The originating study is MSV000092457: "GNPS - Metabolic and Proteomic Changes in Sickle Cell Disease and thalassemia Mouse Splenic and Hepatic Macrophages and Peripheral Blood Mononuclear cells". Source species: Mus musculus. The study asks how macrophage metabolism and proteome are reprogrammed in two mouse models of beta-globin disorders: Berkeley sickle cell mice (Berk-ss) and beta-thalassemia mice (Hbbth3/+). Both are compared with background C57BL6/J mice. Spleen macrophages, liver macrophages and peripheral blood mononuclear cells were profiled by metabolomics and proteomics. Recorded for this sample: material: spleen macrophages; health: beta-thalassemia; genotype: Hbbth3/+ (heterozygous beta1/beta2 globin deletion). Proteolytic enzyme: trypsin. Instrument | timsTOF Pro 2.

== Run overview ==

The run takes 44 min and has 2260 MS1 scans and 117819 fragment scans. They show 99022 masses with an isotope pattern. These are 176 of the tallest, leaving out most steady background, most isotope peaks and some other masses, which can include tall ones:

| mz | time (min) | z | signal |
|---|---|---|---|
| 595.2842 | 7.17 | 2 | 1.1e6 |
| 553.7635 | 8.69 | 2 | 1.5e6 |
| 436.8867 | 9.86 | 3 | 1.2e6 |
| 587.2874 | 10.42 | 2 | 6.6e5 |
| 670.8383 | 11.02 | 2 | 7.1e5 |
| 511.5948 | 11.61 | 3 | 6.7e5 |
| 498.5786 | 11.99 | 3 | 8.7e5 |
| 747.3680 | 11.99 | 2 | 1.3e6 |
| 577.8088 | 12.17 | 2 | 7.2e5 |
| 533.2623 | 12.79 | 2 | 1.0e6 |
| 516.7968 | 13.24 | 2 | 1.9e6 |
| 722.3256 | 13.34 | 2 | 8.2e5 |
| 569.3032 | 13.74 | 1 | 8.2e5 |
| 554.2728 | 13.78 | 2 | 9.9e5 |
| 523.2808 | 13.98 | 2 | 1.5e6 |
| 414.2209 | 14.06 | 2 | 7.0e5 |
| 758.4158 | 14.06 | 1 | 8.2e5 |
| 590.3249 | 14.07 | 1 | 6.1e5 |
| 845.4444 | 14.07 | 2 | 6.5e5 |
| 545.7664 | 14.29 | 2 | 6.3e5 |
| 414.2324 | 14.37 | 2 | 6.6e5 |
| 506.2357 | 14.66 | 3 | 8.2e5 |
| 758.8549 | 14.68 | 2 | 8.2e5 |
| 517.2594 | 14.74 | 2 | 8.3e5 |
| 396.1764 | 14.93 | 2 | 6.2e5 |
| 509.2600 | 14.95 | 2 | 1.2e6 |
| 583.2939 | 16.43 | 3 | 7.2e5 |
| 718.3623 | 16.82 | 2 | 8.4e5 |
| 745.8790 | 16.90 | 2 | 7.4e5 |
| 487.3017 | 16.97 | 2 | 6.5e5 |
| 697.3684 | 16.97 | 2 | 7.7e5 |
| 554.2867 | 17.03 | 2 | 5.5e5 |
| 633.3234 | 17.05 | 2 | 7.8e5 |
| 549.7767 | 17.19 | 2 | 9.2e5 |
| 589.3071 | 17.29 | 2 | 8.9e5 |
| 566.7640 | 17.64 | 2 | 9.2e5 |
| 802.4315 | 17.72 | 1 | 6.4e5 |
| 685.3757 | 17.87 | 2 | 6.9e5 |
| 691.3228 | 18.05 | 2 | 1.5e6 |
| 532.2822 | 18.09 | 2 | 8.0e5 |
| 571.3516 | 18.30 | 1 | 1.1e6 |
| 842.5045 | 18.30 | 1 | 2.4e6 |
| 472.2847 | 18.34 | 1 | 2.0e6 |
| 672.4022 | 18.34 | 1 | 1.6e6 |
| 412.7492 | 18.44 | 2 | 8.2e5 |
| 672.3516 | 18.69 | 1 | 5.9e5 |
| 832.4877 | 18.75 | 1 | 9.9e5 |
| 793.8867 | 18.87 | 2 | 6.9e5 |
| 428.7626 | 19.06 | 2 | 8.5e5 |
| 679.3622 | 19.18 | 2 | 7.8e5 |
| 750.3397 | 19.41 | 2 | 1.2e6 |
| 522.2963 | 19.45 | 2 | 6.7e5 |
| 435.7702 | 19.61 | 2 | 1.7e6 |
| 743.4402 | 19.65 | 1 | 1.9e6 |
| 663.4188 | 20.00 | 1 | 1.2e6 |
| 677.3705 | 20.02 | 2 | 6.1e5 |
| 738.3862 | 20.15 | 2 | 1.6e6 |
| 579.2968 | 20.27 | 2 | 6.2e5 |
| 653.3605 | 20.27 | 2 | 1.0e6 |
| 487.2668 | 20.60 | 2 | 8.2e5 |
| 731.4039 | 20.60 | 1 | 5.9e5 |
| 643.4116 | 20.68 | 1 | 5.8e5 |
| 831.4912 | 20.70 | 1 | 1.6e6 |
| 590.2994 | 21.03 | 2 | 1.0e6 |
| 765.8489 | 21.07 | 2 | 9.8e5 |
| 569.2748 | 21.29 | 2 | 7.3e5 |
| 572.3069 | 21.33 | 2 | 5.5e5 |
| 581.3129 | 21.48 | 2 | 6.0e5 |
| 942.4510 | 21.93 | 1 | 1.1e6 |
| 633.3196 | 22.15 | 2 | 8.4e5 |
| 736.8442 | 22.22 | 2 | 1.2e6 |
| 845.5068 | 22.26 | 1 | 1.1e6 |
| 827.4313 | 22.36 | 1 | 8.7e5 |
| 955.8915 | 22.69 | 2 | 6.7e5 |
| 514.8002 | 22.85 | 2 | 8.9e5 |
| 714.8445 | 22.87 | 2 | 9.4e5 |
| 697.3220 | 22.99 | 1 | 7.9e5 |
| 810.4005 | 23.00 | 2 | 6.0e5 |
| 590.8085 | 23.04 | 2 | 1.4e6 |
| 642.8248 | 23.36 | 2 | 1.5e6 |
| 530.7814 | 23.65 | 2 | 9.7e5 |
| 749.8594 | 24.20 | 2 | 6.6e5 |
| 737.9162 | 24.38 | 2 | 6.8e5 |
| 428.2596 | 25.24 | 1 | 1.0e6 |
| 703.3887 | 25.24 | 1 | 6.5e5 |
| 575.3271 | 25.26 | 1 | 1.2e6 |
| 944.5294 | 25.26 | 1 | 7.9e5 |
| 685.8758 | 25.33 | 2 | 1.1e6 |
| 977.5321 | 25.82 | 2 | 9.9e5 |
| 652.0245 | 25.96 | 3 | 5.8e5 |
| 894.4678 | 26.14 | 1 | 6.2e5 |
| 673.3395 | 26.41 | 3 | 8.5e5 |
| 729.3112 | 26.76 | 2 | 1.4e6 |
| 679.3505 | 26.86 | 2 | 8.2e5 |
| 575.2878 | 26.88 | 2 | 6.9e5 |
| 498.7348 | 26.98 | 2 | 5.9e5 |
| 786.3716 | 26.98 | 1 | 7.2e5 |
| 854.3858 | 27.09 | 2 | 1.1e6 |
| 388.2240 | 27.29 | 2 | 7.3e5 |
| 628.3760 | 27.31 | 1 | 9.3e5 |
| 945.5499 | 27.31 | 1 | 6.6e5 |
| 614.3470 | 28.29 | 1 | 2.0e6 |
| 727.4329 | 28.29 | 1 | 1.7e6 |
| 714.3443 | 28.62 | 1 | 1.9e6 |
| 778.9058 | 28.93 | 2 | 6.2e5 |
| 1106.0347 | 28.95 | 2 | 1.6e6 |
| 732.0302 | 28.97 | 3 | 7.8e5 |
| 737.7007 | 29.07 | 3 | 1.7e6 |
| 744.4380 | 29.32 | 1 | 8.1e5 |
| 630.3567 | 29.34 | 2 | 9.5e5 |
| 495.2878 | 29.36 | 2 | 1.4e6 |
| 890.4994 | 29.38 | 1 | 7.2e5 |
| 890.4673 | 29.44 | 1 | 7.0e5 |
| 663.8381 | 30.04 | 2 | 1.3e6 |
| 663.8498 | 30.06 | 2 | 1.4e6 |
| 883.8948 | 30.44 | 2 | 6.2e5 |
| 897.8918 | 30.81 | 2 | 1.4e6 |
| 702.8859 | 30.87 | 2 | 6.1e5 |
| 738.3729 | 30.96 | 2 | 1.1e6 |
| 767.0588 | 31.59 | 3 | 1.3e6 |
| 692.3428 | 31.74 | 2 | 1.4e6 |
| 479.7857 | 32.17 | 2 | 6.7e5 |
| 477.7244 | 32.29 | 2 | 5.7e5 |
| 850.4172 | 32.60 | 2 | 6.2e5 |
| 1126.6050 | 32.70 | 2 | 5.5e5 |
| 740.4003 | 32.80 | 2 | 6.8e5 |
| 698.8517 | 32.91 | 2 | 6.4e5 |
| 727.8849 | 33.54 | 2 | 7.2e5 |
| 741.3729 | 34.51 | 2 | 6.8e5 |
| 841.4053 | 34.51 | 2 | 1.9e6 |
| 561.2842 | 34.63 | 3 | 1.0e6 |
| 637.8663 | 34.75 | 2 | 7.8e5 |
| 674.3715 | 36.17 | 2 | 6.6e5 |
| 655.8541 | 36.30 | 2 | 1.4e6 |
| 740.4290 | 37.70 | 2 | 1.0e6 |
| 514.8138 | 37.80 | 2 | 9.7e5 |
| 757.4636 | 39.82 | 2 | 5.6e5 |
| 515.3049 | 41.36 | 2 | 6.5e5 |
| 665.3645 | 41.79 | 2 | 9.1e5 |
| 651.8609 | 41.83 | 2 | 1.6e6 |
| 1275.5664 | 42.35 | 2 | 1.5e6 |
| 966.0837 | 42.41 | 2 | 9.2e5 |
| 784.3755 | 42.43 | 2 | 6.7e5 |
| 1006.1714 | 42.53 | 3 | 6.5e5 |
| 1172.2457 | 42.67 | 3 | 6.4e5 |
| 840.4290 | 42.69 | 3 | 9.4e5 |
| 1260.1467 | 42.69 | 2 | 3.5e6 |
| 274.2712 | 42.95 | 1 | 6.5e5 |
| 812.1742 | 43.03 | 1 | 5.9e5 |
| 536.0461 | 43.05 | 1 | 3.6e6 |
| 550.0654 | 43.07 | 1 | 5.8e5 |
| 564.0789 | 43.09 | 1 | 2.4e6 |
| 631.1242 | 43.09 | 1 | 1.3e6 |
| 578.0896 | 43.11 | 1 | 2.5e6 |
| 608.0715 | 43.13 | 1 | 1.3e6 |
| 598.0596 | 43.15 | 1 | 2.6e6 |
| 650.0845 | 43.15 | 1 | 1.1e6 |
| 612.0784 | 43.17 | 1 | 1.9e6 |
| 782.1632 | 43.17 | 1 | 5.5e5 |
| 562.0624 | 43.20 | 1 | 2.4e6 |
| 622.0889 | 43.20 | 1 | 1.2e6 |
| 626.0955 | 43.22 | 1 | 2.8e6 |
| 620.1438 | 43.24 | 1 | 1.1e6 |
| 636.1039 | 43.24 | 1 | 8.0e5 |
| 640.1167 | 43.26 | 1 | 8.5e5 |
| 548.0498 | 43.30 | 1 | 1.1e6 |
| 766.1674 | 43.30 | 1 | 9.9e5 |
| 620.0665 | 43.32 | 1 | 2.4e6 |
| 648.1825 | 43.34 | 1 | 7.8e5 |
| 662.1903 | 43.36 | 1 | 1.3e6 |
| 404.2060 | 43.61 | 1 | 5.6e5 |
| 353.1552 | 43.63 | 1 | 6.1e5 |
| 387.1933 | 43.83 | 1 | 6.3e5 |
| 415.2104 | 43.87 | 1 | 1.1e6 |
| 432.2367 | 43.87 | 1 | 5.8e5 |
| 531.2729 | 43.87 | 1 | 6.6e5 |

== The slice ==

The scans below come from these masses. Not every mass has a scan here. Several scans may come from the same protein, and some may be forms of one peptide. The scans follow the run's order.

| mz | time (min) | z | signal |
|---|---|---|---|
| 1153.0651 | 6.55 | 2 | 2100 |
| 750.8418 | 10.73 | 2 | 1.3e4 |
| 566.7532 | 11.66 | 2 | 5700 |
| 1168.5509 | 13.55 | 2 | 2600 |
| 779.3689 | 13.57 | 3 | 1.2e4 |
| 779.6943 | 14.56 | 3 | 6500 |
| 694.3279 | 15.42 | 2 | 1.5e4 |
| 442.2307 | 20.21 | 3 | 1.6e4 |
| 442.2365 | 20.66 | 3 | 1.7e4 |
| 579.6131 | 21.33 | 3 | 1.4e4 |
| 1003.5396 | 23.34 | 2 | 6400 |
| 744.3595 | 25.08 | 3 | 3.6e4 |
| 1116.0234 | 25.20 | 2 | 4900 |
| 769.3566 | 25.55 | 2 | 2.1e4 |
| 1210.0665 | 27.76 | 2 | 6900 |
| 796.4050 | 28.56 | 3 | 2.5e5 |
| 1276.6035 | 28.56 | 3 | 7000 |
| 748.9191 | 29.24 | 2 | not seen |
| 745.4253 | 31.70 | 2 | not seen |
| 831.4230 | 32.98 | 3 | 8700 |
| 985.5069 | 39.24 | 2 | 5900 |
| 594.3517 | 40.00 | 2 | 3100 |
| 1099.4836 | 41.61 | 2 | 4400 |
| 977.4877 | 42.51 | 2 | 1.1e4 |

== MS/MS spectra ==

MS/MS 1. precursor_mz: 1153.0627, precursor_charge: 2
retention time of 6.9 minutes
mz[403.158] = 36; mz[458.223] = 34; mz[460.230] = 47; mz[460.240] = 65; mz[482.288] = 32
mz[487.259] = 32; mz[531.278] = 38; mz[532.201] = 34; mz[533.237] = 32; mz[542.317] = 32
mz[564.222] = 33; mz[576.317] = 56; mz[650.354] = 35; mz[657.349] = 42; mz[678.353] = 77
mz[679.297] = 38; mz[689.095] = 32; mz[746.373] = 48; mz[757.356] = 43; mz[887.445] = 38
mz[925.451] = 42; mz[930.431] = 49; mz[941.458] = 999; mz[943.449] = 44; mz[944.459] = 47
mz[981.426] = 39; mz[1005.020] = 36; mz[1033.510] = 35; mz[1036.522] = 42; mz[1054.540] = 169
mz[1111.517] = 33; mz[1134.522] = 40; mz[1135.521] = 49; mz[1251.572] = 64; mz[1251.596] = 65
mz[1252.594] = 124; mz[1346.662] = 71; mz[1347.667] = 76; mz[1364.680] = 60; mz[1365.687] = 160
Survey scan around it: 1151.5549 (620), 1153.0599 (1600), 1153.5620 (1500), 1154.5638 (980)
Best candidate: SLESFLDC[+57.0215]SLVLPPTDAPSEK (60%)
Source protein: Band 3 anion transport protein (Slc4a1, P04919), if the peptide is right
Peak annotations: 460.240 y4; 531.278 y5; 941.458 y9; 1054.540 y10; 1134.522 b10-18; 1135.521 b10-18 M+1; 1251.596 b11; 1346.662 b12-18; 1347.667 b12-18 M+1; 1364.680 b12

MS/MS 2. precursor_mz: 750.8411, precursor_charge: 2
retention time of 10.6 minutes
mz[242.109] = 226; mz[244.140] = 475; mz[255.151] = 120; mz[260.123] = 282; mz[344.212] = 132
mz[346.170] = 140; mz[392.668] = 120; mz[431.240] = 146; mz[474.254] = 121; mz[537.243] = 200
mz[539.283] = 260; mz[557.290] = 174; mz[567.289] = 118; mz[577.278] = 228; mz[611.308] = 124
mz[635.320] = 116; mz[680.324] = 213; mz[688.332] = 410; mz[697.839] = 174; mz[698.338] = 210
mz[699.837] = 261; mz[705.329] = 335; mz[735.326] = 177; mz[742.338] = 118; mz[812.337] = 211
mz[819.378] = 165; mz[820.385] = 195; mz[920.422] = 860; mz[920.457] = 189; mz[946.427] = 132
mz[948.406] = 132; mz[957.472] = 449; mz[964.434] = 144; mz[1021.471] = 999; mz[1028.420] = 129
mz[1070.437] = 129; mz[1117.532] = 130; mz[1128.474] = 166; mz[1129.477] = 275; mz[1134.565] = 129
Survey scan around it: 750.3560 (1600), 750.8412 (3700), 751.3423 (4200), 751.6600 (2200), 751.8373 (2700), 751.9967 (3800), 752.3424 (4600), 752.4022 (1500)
Best candidate: SRYQHFFEAC[+57.0215]R (60%)
Source protein: Rho guanine nucleotide exchange factor 9 (Arhgef9, Q3UTH8), if the peptide is right
Peak annotations: 244.140 b2; 742.338 precursor-17(2+); 812.337 y6-17; 819.378 b6; 948.406 y7-18

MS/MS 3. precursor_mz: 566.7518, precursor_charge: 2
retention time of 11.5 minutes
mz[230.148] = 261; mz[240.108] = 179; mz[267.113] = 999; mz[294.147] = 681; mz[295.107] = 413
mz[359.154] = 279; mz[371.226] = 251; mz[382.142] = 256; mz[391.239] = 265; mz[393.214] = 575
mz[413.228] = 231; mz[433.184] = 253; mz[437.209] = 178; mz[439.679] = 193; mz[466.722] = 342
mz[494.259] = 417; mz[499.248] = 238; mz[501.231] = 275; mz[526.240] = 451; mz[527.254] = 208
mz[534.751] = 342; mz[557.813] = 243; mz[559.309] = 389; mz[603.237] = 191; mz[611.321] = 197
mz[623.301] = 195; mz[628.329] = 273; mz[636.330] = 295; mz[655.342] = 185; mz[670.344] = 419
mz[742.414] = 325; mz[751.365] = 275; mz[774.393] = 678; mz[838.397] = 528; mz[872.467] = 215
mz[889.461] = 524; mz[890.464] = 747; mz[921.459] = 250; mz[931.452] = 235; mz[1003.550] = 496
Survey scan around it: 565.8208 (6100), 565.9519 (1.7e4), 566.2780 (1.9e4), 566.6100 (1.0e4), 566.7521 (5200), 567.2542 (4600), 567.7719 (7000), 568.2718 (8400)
Best candidate: M[+15.9949]FSQETVM[+15.9949]K (99%)
Source protein: Adipocyte plasma membrane-associated protein (Apmap, Q9D7N9)
Peak annotations: 230.148 y2-64; 267.113 a2; 294.147 y2; 295.107 b2; 359.154 QET internal; 382.142 b3; 393.214 y3; 494.259 y4; 534.751 precursor-64(2+); 559.309 y5-64; 623.301 y5; 751.365 y6; 774.393 y7-64; 838.397 y7; 921.459 y8-64

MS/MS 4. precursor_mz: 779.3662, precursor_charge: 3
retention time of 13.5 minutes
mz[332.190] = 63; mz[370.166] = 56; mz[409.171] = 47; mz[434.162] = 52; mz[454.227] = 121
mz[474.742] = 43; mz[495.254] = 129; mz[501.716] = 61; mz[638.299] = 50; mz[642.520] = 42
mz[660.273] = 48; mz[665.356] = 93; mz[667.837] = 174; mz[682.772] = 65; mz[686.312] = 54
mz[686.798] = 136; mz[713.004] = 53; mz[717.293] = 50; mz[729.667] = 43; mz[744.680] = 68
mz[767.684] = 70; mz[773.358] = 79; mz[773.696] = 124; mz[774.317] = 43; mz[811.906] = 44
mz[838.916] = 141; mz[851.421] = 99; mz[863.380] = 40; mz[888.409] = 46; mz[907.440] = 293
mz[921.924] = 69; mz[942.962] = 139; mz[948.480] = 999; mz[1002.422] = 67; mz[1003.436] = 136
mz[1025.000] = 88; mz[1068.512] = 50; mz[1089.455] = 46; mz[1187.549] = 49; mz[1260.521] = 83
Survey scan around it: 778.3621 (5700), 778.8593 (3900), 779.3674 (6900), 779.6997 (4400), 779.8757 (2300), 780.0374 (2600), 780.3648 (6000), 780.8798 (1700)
Best candidate: NSSYAHGGLDSNGKPADAVYGQK (99%)
Source protein: Ras GTPase-activating protein-binding protein 1 (G3bp1, P97855)
Peak annotations: 332.190 y3; 409.171 SSYA internal; 434.162 b4-18; 454.227 PADAV internal; 474.742 y9(2+); 495.254 y4; 501.716 b10(2+); 660.273 b6; 665.356 y6; 667.837 y13(2+); 717.293 b7; 773.358 precursor-18(3+); 773.696 precursor-17(3+); 774.317 b8; 838.916 y17(2+); 851.421 y8; 863.380 b18-17(2+); 907.440 y18(2+); 942.962 y19(2+); 948.480 y9; 1002.422 b10; 1089.455 b11; 1260.521 b13

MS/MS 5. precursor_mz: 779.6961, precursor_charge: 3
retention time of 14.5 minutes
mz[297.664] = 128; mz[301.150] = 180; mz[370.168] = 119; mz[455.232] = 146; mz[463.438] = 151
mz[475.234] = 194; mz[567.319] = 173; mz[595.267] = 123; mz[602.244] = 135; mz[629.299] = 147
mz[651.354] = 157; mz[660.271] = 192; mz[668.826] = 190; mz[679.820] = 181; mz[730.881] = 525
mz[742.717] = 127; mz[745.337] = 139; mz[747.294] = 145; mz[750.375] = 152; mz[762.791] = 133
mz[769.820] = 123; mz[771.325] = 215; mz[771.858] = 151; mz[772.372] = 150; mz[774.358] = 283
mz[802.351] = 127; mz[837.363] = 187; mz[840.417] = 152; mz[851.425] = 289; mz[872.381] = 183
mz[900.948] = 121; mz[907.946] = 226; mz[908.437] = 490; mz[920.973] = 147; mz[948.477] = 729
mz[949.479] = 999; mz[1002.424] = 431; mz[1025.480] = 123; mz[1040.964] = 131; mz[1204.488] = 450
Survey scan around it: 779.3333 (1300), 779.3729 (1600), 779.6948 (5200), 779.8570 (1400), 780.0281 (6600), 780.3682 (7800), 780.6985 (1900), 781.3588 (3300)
Relative to scan 4, this peptide measures about 0.99 Da heavier. The peaks in common include scan 4's b6, b10, y8 and y9. Shifted by that mass, divided by the ion's charge: that scan's y18(2+) to 907.946.
Best candidate: NSSYAHGGLDSN[+0.9840]GKPADAVYGQK (80%)
Source protein: Ras GTPase-activating protein-binding protein 1 (G3bp1, P97855), if the peptide is right
Peak annotations: 297.664 y5(2+); 301.150 N[+0.9840]GK internal; 660.271 b6; 851.425 y8; 872.381 b18(2+); 907.946 y18(2+); 948.477 y9; 1002.424 b10; 1204.488 b12

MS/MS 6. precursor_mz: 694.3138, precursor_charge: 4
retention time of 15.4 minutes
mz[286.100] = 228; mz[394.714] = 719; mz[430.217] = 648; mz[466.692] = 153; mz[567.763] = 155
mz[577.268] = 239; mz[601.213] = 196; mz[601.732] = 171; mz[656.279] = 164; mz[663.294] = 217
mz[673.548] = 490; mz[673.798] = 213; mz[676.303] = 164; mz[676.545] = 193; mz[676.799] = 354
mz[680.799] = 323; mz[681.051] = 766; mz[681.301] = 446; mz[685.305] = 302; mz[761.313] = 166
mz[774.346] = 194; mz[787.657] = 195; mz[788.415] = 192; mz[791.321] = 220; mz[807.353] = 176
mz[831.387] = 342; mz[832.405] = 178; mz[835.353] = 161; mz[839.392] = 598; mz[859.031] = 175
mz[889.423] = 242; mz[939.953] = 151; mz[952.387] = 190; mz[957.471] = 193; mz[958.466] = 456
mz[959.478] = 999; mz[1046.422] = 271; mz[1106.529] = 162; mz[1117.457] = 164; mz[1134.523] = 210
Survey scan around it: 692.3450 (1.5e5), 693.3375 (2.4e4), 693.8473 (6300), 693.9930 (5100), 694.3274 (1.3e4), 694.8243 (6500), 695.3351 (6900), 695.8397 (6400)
Best candidate: unknown

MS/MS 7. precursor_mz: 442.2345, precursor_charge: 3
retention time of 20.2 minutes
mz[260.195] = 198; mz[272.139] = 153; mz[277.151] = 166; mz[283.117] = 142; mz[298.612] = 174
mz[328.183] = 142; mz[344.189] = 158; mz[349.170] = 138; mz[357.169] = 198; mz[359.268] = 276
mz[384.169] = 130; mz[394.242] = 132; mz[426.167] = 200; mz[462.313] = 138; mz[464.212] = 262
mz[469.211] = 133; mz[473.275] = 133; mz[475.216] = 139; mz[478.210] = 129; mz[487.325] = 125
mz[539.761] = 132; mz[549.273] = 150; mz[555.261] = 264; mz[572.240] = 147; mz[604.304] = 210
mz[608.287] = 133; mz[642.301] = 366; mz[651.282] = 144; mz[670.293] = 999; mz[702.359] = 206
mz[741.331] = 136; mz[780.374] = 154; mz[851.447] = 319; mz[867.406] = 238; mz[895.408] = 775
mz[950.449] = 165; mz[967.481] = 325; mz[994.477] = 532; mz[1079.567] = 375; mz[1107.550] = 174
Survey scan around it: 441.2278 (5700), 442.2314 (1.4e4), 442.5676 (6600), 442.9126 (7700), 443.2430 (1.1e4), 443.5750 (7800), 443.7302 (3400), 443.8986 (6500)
Best candidate: KDYEAC[+57.0215]KAVIK (45%); else LGLHGVPQSTAASS (15%)
Source protein: BBSome complex member BBS4 (Bbs4, Q8C1Z7), if the peptide is right
Peak annotations (best match): 260.195 y2; 359.268 y3; 475.216 b8-17(2+); 867.406 a7; 895.408 b7

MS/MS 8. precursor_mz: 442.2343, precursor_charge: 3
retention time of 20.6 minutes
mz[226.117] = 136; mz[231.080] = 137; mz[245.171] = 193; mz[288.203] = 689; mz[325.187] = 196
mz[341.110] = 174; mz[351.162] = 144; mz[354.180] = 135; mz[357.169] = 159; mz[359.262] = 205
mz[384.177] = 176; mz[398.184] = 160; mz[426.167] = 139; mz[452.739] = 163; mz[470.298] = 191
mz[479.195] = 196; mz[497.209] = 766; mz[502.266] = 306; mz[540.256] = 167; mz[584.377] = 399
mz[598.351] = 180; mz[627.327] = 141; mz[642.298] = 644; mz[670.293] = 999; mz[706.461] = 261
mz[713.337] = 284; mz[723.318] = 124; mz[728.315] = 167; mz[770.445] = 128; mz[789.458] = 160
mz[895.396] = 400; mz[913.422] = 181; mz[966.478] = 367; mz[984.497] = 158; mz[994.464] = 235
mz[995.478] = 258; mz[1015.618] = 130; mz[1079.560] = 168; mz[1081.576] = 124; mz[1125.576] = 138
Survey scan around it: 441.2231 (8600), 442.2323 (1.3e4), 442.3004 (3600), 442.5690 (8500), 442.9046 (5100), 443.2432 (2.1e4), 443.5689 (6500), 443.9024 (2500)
Best candidate: KDYEAC[+57.0215]KAVIK (90%)
Source protein: BBSome complex member BBS4 (Bbs4, Q8C1Z7)
Peak annotations: 226.117 b2-18; 359.262 y3; 789.458 y7; 895.396 b7; 1081.576 y9

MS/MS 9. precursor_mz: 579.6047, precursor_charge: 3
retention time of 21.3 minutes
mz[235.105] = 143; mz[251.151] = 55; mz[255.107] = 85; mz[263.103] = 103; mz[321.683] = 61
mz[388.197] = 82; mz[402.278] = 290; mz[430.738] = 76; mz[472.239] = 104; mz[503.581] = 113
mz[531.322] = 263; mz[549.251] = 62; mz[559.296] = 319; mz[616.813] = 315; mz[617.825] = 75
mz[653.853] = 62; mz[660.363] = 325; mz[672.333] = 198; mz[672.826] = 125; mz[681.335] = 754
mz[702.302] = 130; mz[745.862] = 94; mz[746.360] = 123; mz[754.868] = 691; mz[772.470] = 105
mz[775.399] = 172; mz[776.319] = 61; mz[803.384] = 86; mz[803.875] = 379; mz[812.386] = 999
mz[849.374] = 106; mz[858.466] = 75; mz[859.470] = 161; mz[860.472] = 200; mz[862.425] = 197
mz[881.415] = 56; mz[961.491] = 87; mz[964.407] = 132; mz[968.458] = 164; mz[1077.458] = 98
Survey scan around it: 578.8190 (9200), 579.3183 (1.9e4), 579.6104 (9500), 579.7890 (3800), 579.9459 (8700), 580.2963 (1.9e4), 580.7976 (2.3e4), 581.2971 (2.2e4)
Best candidate: [+42.0106]-ADFEDRVSDEEKVR (99%)
Source protein: F-actin-capping protein subunit alpha-1 (Capza1, P47753)
Peak annotations: 235.105 DF-28 internal; 263.103 DF internal; 321.683 y5-18(2+); 388.197 y6(2+); 402.278 y3; 472.239 y8-18(2+); 503.581 y12(3+); 531.322 y4; 559.296 y9(2+); 616.813 y10(2+); 660.363 y5; 672.333 y11-18(2+); 672.826 y11-17(2+); 681.335 y11(2+); 745.862 y12-18(2+); 746.360 y12-17(2+); 754.868 y12(2+); 775.399 y6; 776.319 b6; 803.384 y13-18(2+); 803.875 y13-17(2+); 812.386 y13(2+); 862.425 y7; 961.491 y8; 1077.458 b9

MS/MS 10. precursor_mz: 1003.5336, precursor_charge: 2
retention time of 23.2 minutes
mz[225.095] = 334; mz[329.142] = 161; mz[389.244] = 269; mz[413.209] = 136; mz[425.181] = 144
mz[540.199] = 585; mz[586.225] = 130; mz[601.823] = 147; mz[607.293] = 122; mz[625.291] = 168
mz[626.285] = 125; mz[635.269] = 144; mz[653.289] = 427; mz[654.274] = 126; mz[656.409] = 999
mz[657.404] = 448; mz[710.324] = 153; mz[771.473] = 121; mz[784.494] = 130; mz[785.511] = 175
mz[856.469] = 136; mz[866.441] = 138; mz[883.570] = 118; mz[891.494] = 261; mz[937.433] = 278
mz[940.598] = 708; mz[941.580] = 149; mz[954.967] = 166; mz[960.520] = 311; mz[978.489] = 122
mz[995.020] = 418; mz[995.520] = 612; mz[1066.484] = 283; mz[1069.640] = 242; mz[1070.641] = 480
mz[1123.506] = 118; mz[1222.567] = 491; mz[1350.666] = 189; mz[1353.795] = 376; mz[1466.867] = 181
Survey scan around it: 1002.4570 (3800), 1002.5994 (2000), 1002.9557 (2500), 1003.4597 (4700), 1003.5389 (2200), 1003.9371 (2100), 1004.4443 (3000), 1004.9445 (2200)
Best candidate: SHAEDLGNLEGVKPAVLTR (99%)
Source protein: Band 3 anion transport protein (Slc4a1, P04919)
Peak annotations: 225.095 b2; 389.244 y3; 425.181 b4; 540.199 b5; 625.291 a6; 635.269 b6-18; 653.289 b6; 656.409 y6; 710.324 b7; 784.494 y7; 883.570 y8; 891.494 y17(2+); 937.433 b9; 940.598 y9; 995.020 precursor-17(2+); 995.520 precursor-17(2+) M+1; 1066.484 b10; 1069.640 y10; 1123.506 b11; 1222.567 b12; 1350.666 b13; 1353.795 y13; 1466.867 y14

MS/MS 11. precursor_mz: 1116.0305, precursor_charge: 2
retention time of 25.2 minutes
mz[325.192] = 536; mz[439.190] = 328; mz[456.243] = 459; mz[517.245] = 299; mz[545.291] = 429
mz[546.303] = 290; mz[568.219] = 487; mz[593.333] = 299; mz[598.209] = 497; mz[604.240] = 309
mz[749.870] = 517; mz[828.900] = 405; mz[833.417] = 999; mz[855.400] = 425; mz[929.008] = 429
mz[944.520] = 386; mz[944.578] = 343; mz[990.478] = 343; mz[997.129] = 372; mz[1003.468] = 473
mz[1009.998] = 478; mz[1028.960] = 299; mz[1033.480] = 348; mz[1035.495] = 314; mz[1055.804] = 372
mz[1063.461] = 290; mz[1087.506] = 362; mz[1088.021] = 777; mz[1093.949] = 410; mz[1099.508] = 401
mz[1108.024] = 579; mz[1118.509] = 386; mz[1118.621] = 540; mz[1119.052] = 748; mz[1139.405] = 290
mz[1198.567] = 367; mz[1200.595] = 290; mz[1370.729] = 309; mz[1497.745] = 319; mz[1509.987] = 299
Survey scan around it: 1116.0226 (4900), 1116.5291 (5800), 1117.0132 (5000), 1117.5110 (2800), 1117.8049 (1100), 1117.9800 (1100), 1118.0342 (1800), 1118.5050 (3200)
Best candidate: IEGYDDQVLITEHGDLGNSR (60%)
Source protein: F-actin-capping protein subunit alpha-1 (Capza1, P47753), if the peptide is right
Peak annotations: 546.303 y5; 855.400 y8; 1028.960 b19(2+); 1033.480 b9; 1198.567 y11

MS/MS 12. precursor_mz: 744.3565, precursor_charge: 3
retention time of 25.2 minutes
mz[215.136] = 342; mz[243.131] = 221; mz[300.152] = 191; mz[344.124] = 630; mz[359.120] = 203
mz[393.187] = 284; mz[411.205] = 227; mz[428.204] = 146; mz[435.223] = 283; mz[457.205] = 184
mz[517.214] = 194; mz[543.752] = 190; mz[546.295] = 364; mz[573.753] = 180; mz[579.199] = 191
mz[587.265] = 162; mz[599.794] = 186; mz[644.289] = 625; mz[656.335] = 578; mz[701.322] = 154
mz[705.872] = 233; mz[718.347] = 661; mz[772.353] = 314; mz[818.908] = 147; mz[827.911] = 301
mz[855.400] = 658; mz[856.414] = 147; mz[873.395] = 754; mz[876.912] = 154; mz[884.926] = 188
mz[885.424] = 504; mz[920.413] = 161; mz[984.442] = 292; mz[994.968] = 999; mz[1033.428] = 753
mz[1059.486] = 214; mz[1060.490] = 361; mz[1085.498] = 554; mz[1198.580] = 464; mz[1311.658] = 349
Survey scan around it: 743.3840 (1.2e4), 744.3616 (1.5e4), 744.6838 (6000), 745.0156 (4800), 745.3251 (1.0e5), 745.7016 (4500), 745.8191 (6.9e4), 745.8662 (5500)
Best candidate: IEGYDDQVLITEHGDLGNSR (99%)
Source protein: F-actin-capping protein subunit alpha-1 (Capza1, P47753)
Peak annotations: 215.136 a2; 243.131 b2; 300.152 b3; 359.120 DDQ internal; 428.204 y8(2+); 546.295 y5; 599.794 y11(2+); 644.289 y6-17; 656.335 y12(2+); 701.322 y7-17; 705.872 y13(2+); 718.347 y7; 818.908 y15-17(2+); 855.400 y8; 884.926 y16(2+); 920.413 b8; 984.442 y9; 994.968 y18(2+); 1059.486 y19(2+); 1085.498 y10; 1198.580 y11; 1311.658 y12

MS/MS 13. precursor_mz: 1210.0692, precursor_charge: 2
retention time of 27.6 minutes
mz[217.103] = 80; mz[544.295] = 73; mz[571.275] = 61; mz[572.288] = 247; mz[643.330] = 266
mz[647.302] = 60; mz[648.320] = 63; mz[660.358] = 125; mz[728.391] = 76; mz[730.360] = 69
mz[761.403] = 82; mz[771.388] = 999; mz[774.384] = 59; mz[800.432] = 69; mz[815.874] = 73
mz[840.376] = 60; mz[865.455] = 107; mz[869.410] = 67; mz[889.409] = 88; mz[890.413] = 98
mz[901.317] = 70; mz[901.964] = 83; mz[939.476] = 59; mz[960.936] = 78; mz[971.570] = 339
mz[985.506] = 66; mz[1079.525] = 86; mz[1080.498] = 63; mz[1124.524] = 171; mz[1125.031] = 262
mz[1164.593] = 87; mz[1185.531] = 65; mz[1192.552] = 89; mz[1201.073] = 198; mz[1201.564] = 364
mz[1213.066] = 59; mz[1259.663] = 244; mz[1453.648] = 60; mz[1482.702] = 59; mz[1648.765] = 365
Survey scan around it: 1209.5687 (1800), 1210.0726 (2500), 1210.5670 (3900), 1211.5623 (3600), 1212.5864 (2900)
Best candidate: LTEDLAQPADATNGDFLSQQER (90%)
Source protein: TBC1 domain family member 2A (Tbc1d2, B1AVH7)
Peak annotations: 544.295 a5; 572.288 b5; 643.330 b6; 647.302 y5; 771.388 b7; 815.874 y15-18(2+); 939.476 b9; 1079.525 y9; 1201.073 precursor-18(2+); 1201.564 precursor-17(2+); 1648.765 y15

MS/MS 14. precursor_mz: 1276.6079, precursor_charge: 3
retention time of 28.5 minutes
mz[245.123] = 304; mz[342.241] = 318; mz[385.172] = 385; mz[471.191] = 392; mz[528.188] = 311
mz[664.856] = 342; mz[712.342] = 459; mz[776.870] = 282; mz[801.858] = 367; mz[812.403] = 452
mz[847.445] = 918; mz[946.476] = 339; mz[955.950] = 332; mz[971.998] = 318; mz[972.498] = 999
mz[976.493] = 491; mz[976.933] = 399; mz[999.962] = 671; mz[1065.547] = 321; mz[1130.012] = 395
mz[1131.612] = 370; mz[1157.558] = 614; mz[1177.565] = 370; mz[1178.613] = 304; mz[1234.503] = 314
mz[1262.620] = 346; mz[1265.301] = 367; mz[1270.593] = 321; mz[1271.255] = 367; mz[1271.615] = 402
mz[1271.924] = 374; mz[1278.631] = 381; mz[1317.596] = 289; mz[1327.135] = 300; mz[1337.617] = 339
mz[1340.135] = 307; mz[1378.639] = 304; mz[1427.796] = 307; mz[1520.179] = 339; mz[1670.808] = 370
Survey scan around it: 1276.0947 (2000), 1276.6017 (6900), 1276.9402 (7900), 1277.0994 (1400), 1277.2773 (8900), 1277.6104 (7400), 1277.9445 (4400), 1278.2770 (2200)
Best candidate: SGGASEPLLPHQPSLETQLYC[+57.0215]GQAEGGSEGPSTSGTLK (60%)
Source protein: Band 3 anion transport protein (Slc4a1, P04919), if the peptide is right
Peak annotations: 385.172 ASEP internal; 471.191 b6-18; 812.403 b9; 847.445 y9; 971.998 b19(2+); 976.493 y10; 999.962 y20(2+); 1157.558 b12-17; 1177.565 y13; 1270.593 precursor-18(3+); 1271.615 b13; 1317.596 b25-17(2+)

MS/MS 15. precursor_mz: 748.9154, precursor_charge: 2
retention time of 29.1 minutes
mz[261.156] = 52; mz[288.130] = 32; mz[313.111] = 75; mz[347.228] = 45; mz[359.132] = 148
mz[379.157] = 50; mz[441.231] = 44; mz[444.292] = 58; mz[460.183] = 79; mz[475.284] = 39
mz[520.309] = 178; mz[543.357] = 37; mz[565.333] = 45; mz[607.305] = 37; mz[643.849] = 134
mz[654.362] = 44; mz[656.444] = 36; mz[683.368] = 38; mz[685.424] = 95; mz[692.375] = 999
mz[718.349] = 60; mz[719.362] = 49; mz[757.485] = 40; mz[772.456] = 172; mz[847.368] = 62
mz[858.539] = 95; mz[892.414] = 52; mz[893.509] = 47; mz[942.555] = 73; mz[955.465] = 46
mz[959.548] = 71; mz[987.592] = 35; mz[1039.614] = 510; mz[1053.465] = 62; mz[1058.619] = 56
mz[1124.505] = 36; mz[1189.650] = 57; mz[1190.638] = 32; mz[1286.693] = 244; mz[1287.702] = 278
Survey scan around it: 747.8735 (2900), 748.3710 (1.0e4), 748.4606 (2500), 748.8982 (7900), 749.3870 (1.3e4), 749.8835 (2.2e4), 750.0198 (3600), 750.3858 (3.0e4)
Best candidate: IPPDSETTLVLVGR (99%)
Source protein: Band 3 anion transport protein (Slc4a1, P04919)
Peak annotations: 444.292 y4; 543.357 y5; 643.849 y12(2+); 656.444 y6; 683.368 y13-18(2+); 692.375 y13(2+); 757.485 y7; 858.539 y8; 1189.650 y11; 1286.693 y12; 1287.702 y12 M+1
Likely co-fragmented peptide: GDWTPGLSPIQTVK, 2+, precursor 749.90. Ions: 347.228 y3; 359.132 b3; 460.183 b4; 475.284 y4; 685.424 y6; 772.456 y7; 942.555 y9; 1039.614 y10

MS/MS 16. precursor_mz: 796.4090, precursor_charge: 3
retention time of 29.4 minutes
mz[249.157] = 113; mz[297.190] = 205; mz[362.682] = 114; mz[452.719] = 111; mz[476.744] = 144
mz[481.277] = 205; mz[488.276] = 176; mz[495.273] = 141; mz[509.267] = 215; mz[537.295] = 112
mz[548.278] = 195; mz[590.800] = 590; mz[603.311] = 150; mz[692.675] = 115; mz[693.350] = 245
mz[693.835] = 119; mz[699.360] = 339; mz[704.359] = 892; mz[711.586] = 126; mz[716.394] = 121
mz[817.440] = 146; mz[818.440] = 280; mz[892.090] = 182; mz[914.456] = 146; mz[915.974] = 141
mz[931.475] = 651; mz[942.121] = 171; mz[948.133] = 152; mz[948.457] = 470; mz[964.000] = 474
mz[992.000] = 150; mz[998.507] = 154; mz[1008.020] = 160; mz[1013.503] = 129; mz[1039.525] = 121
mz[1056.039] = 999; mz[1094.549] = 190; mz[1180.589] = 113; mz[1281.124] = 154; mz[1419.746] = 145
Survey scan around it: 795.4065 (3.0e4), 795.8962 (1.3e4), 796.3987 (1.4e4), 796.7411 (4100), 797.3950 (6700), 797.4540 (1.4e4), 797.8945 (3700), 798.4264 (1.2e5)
Best candidate: YLPSPAKPDPNLYNTLDLNGGK (90%)
Source protein: Band 3 anion transport protein (Slc4a1, P04919)
Peak annotations: 249.157 a2; 297.190 PAK internal; 476.744 b9-17(2+); 481.277 PSPAK internal; 488.276 y5; 509.267 PAKPD internal; 590.800 b11(2+); 603.311 y6; 699.360 y7-17; 704.359 y20(3+); 716.394 y7; 817.440 y8; 914.456 y9-17; 931.475 y9; 964.000 y18(2+); 998.507 b18-17(2+); 1056.039 y20(2+); 1094.549 y10; 1180.589 b11

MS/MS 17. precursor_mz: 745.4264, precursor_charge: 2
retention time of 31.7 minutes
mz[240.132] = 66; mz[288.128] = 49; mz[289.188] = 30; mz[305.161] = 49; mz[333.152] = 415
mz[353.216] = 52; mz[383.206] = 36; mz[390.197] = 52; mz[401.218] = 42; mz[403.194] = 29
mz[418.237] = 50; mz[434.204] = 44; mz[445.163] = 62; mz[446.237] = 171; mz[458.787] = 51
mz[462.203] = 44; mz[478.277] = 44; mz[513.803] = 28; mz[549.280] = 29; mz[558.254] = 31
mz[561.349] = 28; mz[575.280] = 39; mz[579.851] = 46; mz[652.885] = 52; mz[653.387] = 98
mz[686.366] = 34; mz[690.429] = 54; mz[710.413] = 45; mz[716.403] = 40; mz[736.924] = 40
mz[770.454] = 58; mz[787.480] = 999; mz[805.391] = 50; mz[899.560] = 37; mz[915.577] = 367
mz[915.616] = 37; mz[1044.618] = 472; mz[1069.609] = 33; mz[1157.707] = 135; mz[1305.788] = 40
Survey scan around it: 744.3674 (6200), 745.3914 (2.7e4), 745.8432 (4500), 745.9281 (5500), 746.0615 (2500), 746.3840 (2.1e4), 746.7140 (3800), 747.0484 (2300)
Best candidate: ANFLEKPVLGFVR (99%)
Source protein: Band 3 anion transport protein (Slc4a1, P04919)
Peak annotations: 305.161 a3; 333.152 b3; 446.237 b4; 478.277 y4; 513.803 y9-18(2+); 558.254 b5-17; 575.280 b5; 652.885 y11(2+); 690.429 y6; 736.924 precursor-17(2+); 770.454 y7-17; 787.480 y7; 915.577 y8; 1044.618 y9; 1069.609 b10; 1157.707 y10

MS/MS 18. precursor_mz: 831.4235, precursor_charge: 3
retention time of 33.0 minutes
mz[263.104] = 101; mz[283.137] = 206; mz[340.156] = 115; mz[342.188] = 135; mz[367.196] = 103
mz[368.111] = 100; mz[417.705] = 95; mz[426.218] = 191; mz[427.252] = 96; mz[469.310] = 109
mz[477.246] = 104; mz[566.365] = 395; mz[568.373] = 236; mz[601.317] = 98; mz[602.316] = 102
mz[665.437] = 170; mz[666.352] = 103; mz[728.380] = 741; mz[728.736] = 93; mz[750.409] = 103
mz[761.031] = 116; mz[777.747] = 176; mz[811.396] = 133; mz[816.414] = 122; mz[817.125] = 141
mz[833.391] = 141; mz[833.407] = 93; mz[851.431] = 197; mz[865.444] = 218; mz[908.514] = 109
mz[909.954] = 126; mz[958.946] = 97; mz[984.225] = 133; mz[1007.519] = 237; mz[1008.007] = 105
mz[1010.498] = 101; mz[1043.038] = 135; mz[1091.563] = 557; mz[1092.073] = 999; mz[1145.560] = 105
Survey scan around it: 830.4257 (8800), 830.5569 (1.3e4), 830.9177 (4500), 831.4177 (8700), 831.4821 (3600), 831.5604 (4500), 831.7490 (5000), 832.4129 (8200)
Best candidate: YFPAGNIVNQGFFEENVPPPKK (90%)
Source protein: Golgi-associated plant pathogenesis-related protein 1 (Glipr2, Q9CYL5)
Peak annotations: 469.310 y4; 566.365 y5; 665.437 y6; 666.352 y11(2+); 865.444 y15(2+); 908.514 y8; 1007.519 y18(2+); 1043.038 y19(2+); 1091.563 y20(2+); 1092.073 y20(2+) M+1

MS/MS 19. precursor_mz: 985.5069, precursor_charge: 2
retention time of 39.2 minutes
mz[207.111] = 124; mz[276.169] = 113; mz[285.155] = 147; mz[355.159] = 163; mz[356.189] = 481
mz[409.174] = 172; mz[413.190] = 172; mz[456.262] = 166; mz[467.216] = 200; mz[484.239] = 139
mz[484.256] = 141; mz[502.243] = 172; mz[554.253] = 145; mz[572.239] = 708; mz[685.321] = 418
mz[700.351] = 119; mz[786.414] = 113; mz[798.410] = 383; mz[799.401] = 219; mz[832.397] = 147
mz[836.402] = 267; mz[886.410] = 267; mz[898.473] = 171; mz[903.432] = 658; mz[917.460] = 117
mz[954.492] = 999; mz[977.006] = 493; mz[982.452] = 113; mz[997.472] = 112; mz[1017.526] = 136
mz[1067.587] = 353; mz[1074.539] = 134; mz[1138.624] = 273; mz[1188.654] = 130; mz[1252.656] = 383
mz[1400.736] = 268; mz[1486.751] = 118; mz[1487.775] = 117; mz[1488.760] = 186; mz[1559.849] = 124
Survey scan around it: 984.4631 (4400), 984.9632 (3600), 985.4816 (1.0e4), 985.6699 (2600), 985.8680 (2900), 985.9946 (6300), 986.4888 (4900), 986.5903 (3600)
Best candidate: VANAQSFNAIGVLIYM[+15.9949]DK (99%)
Source protein: Transferrin receptor protein 1 (Tfrc, Q62351)
Peak annotations: 285.155 b3; 356.189 b4; 409.174 y3; 467.216 b5-17; 484.256 b5; 554.253 b6-17; 572.239 y4; 685.321 y5; 700.351 b7-18; 798.410 y6; 799.401 y14-17(2+); 832.397 b8; 886.410 b9-17; 903.432 b9; 954.492 y8; 977.006 precursor-17(2+); 1067.587 y9; 1138.624 y10; 1188.654 y11-64; 1252.656 y11; 1486.751 y13

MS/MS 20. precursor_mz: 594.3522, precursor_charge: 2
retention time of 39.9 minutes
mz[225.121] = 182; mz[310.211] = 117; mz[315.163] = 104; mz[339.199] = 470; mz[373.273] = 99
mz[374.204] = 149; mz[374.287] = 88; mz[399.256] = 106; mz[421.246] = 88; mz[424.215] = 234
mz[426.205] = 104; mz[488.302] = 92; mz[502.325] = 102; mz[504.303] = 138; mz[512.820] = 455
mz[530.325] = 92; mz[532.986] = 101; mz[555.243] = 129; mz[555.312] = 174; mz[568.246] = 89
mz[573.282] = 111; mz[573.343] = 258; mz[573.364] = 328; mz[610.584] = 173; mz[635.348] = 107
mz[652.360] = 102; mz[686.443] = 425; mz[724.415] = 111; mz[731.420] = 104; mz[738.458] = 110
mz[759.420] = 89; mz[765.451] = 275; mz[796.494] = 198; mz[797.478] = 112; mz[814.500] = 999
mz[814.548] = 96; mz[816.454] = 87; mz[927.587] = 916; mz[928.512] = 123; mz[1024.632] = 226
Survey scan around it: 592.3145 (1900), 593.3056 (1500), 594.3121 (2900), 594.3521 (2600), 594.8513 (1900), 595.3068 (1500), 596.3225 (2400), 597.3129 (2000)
Best candidate: YPLQLAELLK (99%)
Source protein: Rho guanine nucleotide exchange factor 9 (Arhgef9, Q3UTH8) (or a close relative)
Peak annotations: 374.204 b3; 502.325 y4; 504.303 y9-17(2+); 512.820 y9(2+); 573.364 y5; 652.360 PLQLAE internal; 686.443 y6; 796.494 y7-18; 797.478 y7-17; 814.500 y7; 927.587 y8; 928.512 b8; 1024.632 y9

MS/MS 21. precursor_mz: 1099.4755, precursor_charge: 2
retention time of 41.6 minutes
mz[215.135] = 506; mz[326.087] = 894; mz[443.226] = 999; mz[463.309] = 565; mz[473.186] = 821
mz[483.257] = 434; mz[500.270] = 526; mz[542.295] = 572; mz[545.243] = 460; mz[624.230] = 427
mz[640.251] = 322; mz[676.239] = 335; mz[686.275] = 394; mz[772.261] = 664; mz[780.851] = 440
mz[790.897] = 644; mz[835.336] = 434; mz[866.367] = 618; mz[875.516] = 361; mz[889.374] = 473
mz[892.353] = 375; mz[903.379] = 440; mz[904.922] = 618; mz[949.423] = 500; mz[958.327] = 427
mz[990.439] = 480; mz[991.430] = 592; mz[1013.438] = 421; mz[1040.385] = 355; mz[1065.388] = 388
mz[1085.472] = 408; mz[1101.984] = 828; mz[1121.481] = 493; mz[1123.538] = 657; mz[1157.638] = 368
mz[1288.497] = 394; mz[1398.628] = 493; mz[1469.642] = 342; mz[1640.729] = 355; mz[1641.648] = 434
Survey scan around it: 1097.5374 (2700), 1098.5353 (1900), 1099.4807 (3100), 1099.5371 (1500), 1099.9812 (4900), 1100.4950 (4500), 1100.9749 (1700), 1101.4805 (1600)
Best candidate: VTFDEENGLDEYDEVPMPV (90%)
Source protein: Band 3 anion transport protein (Slc4a1, P04919)
Peak annotations: 215.135 y2; 443.226 y4; 542.295 y5; 835.336 b7; 892.353 b8; 949.423 y8

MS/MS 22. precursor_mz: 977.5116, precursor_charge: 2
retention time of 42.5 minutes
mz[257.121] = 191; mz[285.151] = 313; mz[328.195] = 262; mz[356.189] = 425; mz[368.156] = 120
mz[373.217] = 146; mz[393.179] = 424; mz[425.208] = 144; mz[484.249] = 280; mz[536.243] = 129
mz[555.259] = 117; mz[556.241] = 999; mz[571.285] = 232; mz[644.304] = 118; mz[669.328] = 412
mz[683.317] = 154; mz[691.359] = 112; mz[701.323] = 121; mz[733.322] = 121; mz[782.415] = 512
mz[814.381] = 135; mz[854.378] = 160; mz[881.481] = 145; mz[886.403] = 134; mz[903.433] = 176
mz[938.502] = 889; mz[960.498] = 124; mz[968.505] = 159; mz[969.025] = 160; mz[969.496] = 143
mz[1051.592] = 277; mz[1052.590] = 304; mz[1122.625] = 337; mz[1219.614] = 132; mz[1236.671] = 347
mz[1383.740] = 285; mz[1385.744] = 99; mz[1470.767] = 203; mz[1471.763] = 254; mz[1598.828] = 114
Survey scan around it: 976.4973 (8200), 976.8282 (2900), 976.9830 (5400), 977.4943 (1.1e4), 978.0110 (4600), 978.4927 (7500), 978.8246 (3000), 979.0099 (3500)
Compared with scan 19, this peptide measures about 15.99 Da lighter. Shared peaks include scan 19's b3, b4, b5 and b9. Shifted by that mass: scan 19's y3 to 393.179, y4 to 556.241, y5 to 669.328, y6 to 782.415, y8 to 938.502.
Best candidate: VANAQSFNAIGVLIYMDK (99%)
Source protein: Transferrin receptor protein 1 (Tfrc, Q62351)
Peak annotations: 285.151 b3; 356.189 b4; 393.179 y3; 484.249 b5; 556.241 y4; 571.285 b6; 669.328 y5; 701.323 b7-17; 782.415 y6; 814.381 b8-18; 881.481 y7; 886.403 b9-17; 903.433 b9; 938.502 y8; 968.505 precursor-18(2+); 1051.592 y9; 1052.590 y9 M+1; 1122.625 y10; 1236.671 y11; 1383.740 y12; 1470.767 y13; 1471.763 y13 M+1; 1598.828 y14

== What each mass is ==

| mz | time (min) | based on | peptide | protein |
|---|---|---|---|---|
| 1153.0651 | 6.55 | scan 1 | SLESFLDC[+57.0215]SLVLPPTDAPSEK (uncertain) | Slc4a1, if the peptide is right |
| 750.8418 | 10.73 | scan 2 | SRYQHFFEAC[+57.0215]R (uncertain) | Arhgef9, if the peptide is right |
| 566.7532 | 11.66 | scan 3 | M[+15.9949]FSQETVM[+15.9949]K | Apmap |
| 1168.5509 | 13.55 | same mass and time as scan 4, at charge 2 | NSSYAHGGLDSNGKPADAVYGQK | G3bp1 |
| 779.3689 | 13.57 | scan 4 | NSSYAHGGLDSNGKPADAVYGQK | G3bp1 |
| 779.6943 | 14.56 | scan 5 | NSSYAHGGLDSN[+0.9840]GKPADAVYGQK (uncertain) | G3bp1, if the peptide is right |
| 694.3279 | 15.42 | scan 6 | unknown | - |
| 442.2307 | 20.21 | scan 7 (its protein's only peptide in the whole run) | KDYEAC[+57.0215]KAVIK (only a guess) | Bbs4, if the peptide is right (rests on one peptide) |
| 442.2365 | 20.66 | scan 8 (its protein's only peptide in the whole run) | KDYEAC[+57.0215]KAVIK | Bbs4 (rests on one peptide) |
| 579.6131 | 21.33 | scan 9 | [+42.0106]-ADFEDRVSDEEKVR | Capza1 |
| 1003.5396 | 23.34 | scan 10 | SHAEDLGNLEGVKPAVLTR | Slc4a1 |
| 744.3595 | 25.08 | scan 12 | IEGYDDQVLITEHGDLGNSR | Capza1 |
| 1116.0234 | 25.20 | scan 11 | IEGYDDQVLITEHGDLGNSR (uncertain) | Capza1, if the peptide is right |
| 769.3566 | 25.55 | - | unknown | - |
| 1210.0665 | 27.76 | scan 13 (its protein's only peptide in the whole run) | LTEDLAQPADATNGDFLSQQER | Tbc1d2 (rests on one peptide) |
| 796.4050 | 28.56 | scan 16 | YLPSPAKPDPNLYNTLDLNGGK | Slc4a1 |
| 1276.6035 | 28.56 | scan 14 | SGGASEPLLPHQPSLETQLYC[+57.0215]GQAEGGSEGPSTSGTLK (uncertain) | Slc4a1, if the peptide is right |
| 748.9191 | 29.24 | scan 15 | IPPDSETTLVLVGR | Slc4a1 |
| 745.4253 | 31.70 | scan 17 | ANFLEKPVLGFVR | Slc4a1 |
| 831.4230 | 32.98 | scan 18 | YFPAGNIVNQGFFEENVPPPKK | Glipr2 |
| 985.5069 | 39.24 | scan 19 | VANAQSFNAIGVLIYM[+15.9949]DK | Tfrc |
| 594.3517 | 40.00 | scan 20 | YPLQLAELLK | Arhgef9 (or a close relative) |
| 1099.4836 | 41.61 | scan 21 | VTFDEENGLDEYDEVPMPV | Slc4a1 |
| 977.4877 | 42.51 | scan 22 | VANAQSFNAIGVLIYMDK | Tfrc |

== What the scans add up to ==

- Scans 9 and 12: 2 peptides of F-actin-capping protein subunit alpha-1 (Capza1, P47753). These scans cover residues 2-15 and 67-86 of its 286 residues. Scan 11 may belong here too.
- Scans 10, 15, 16, 17 and 21: 5 peptides of Band 3 anion transport protein (Slc4a1, P04919). These scans cover residues 176-194, 233-259, 360-381 and 911-929 of its 929 residues. Scans 1 and 14 may belong here too.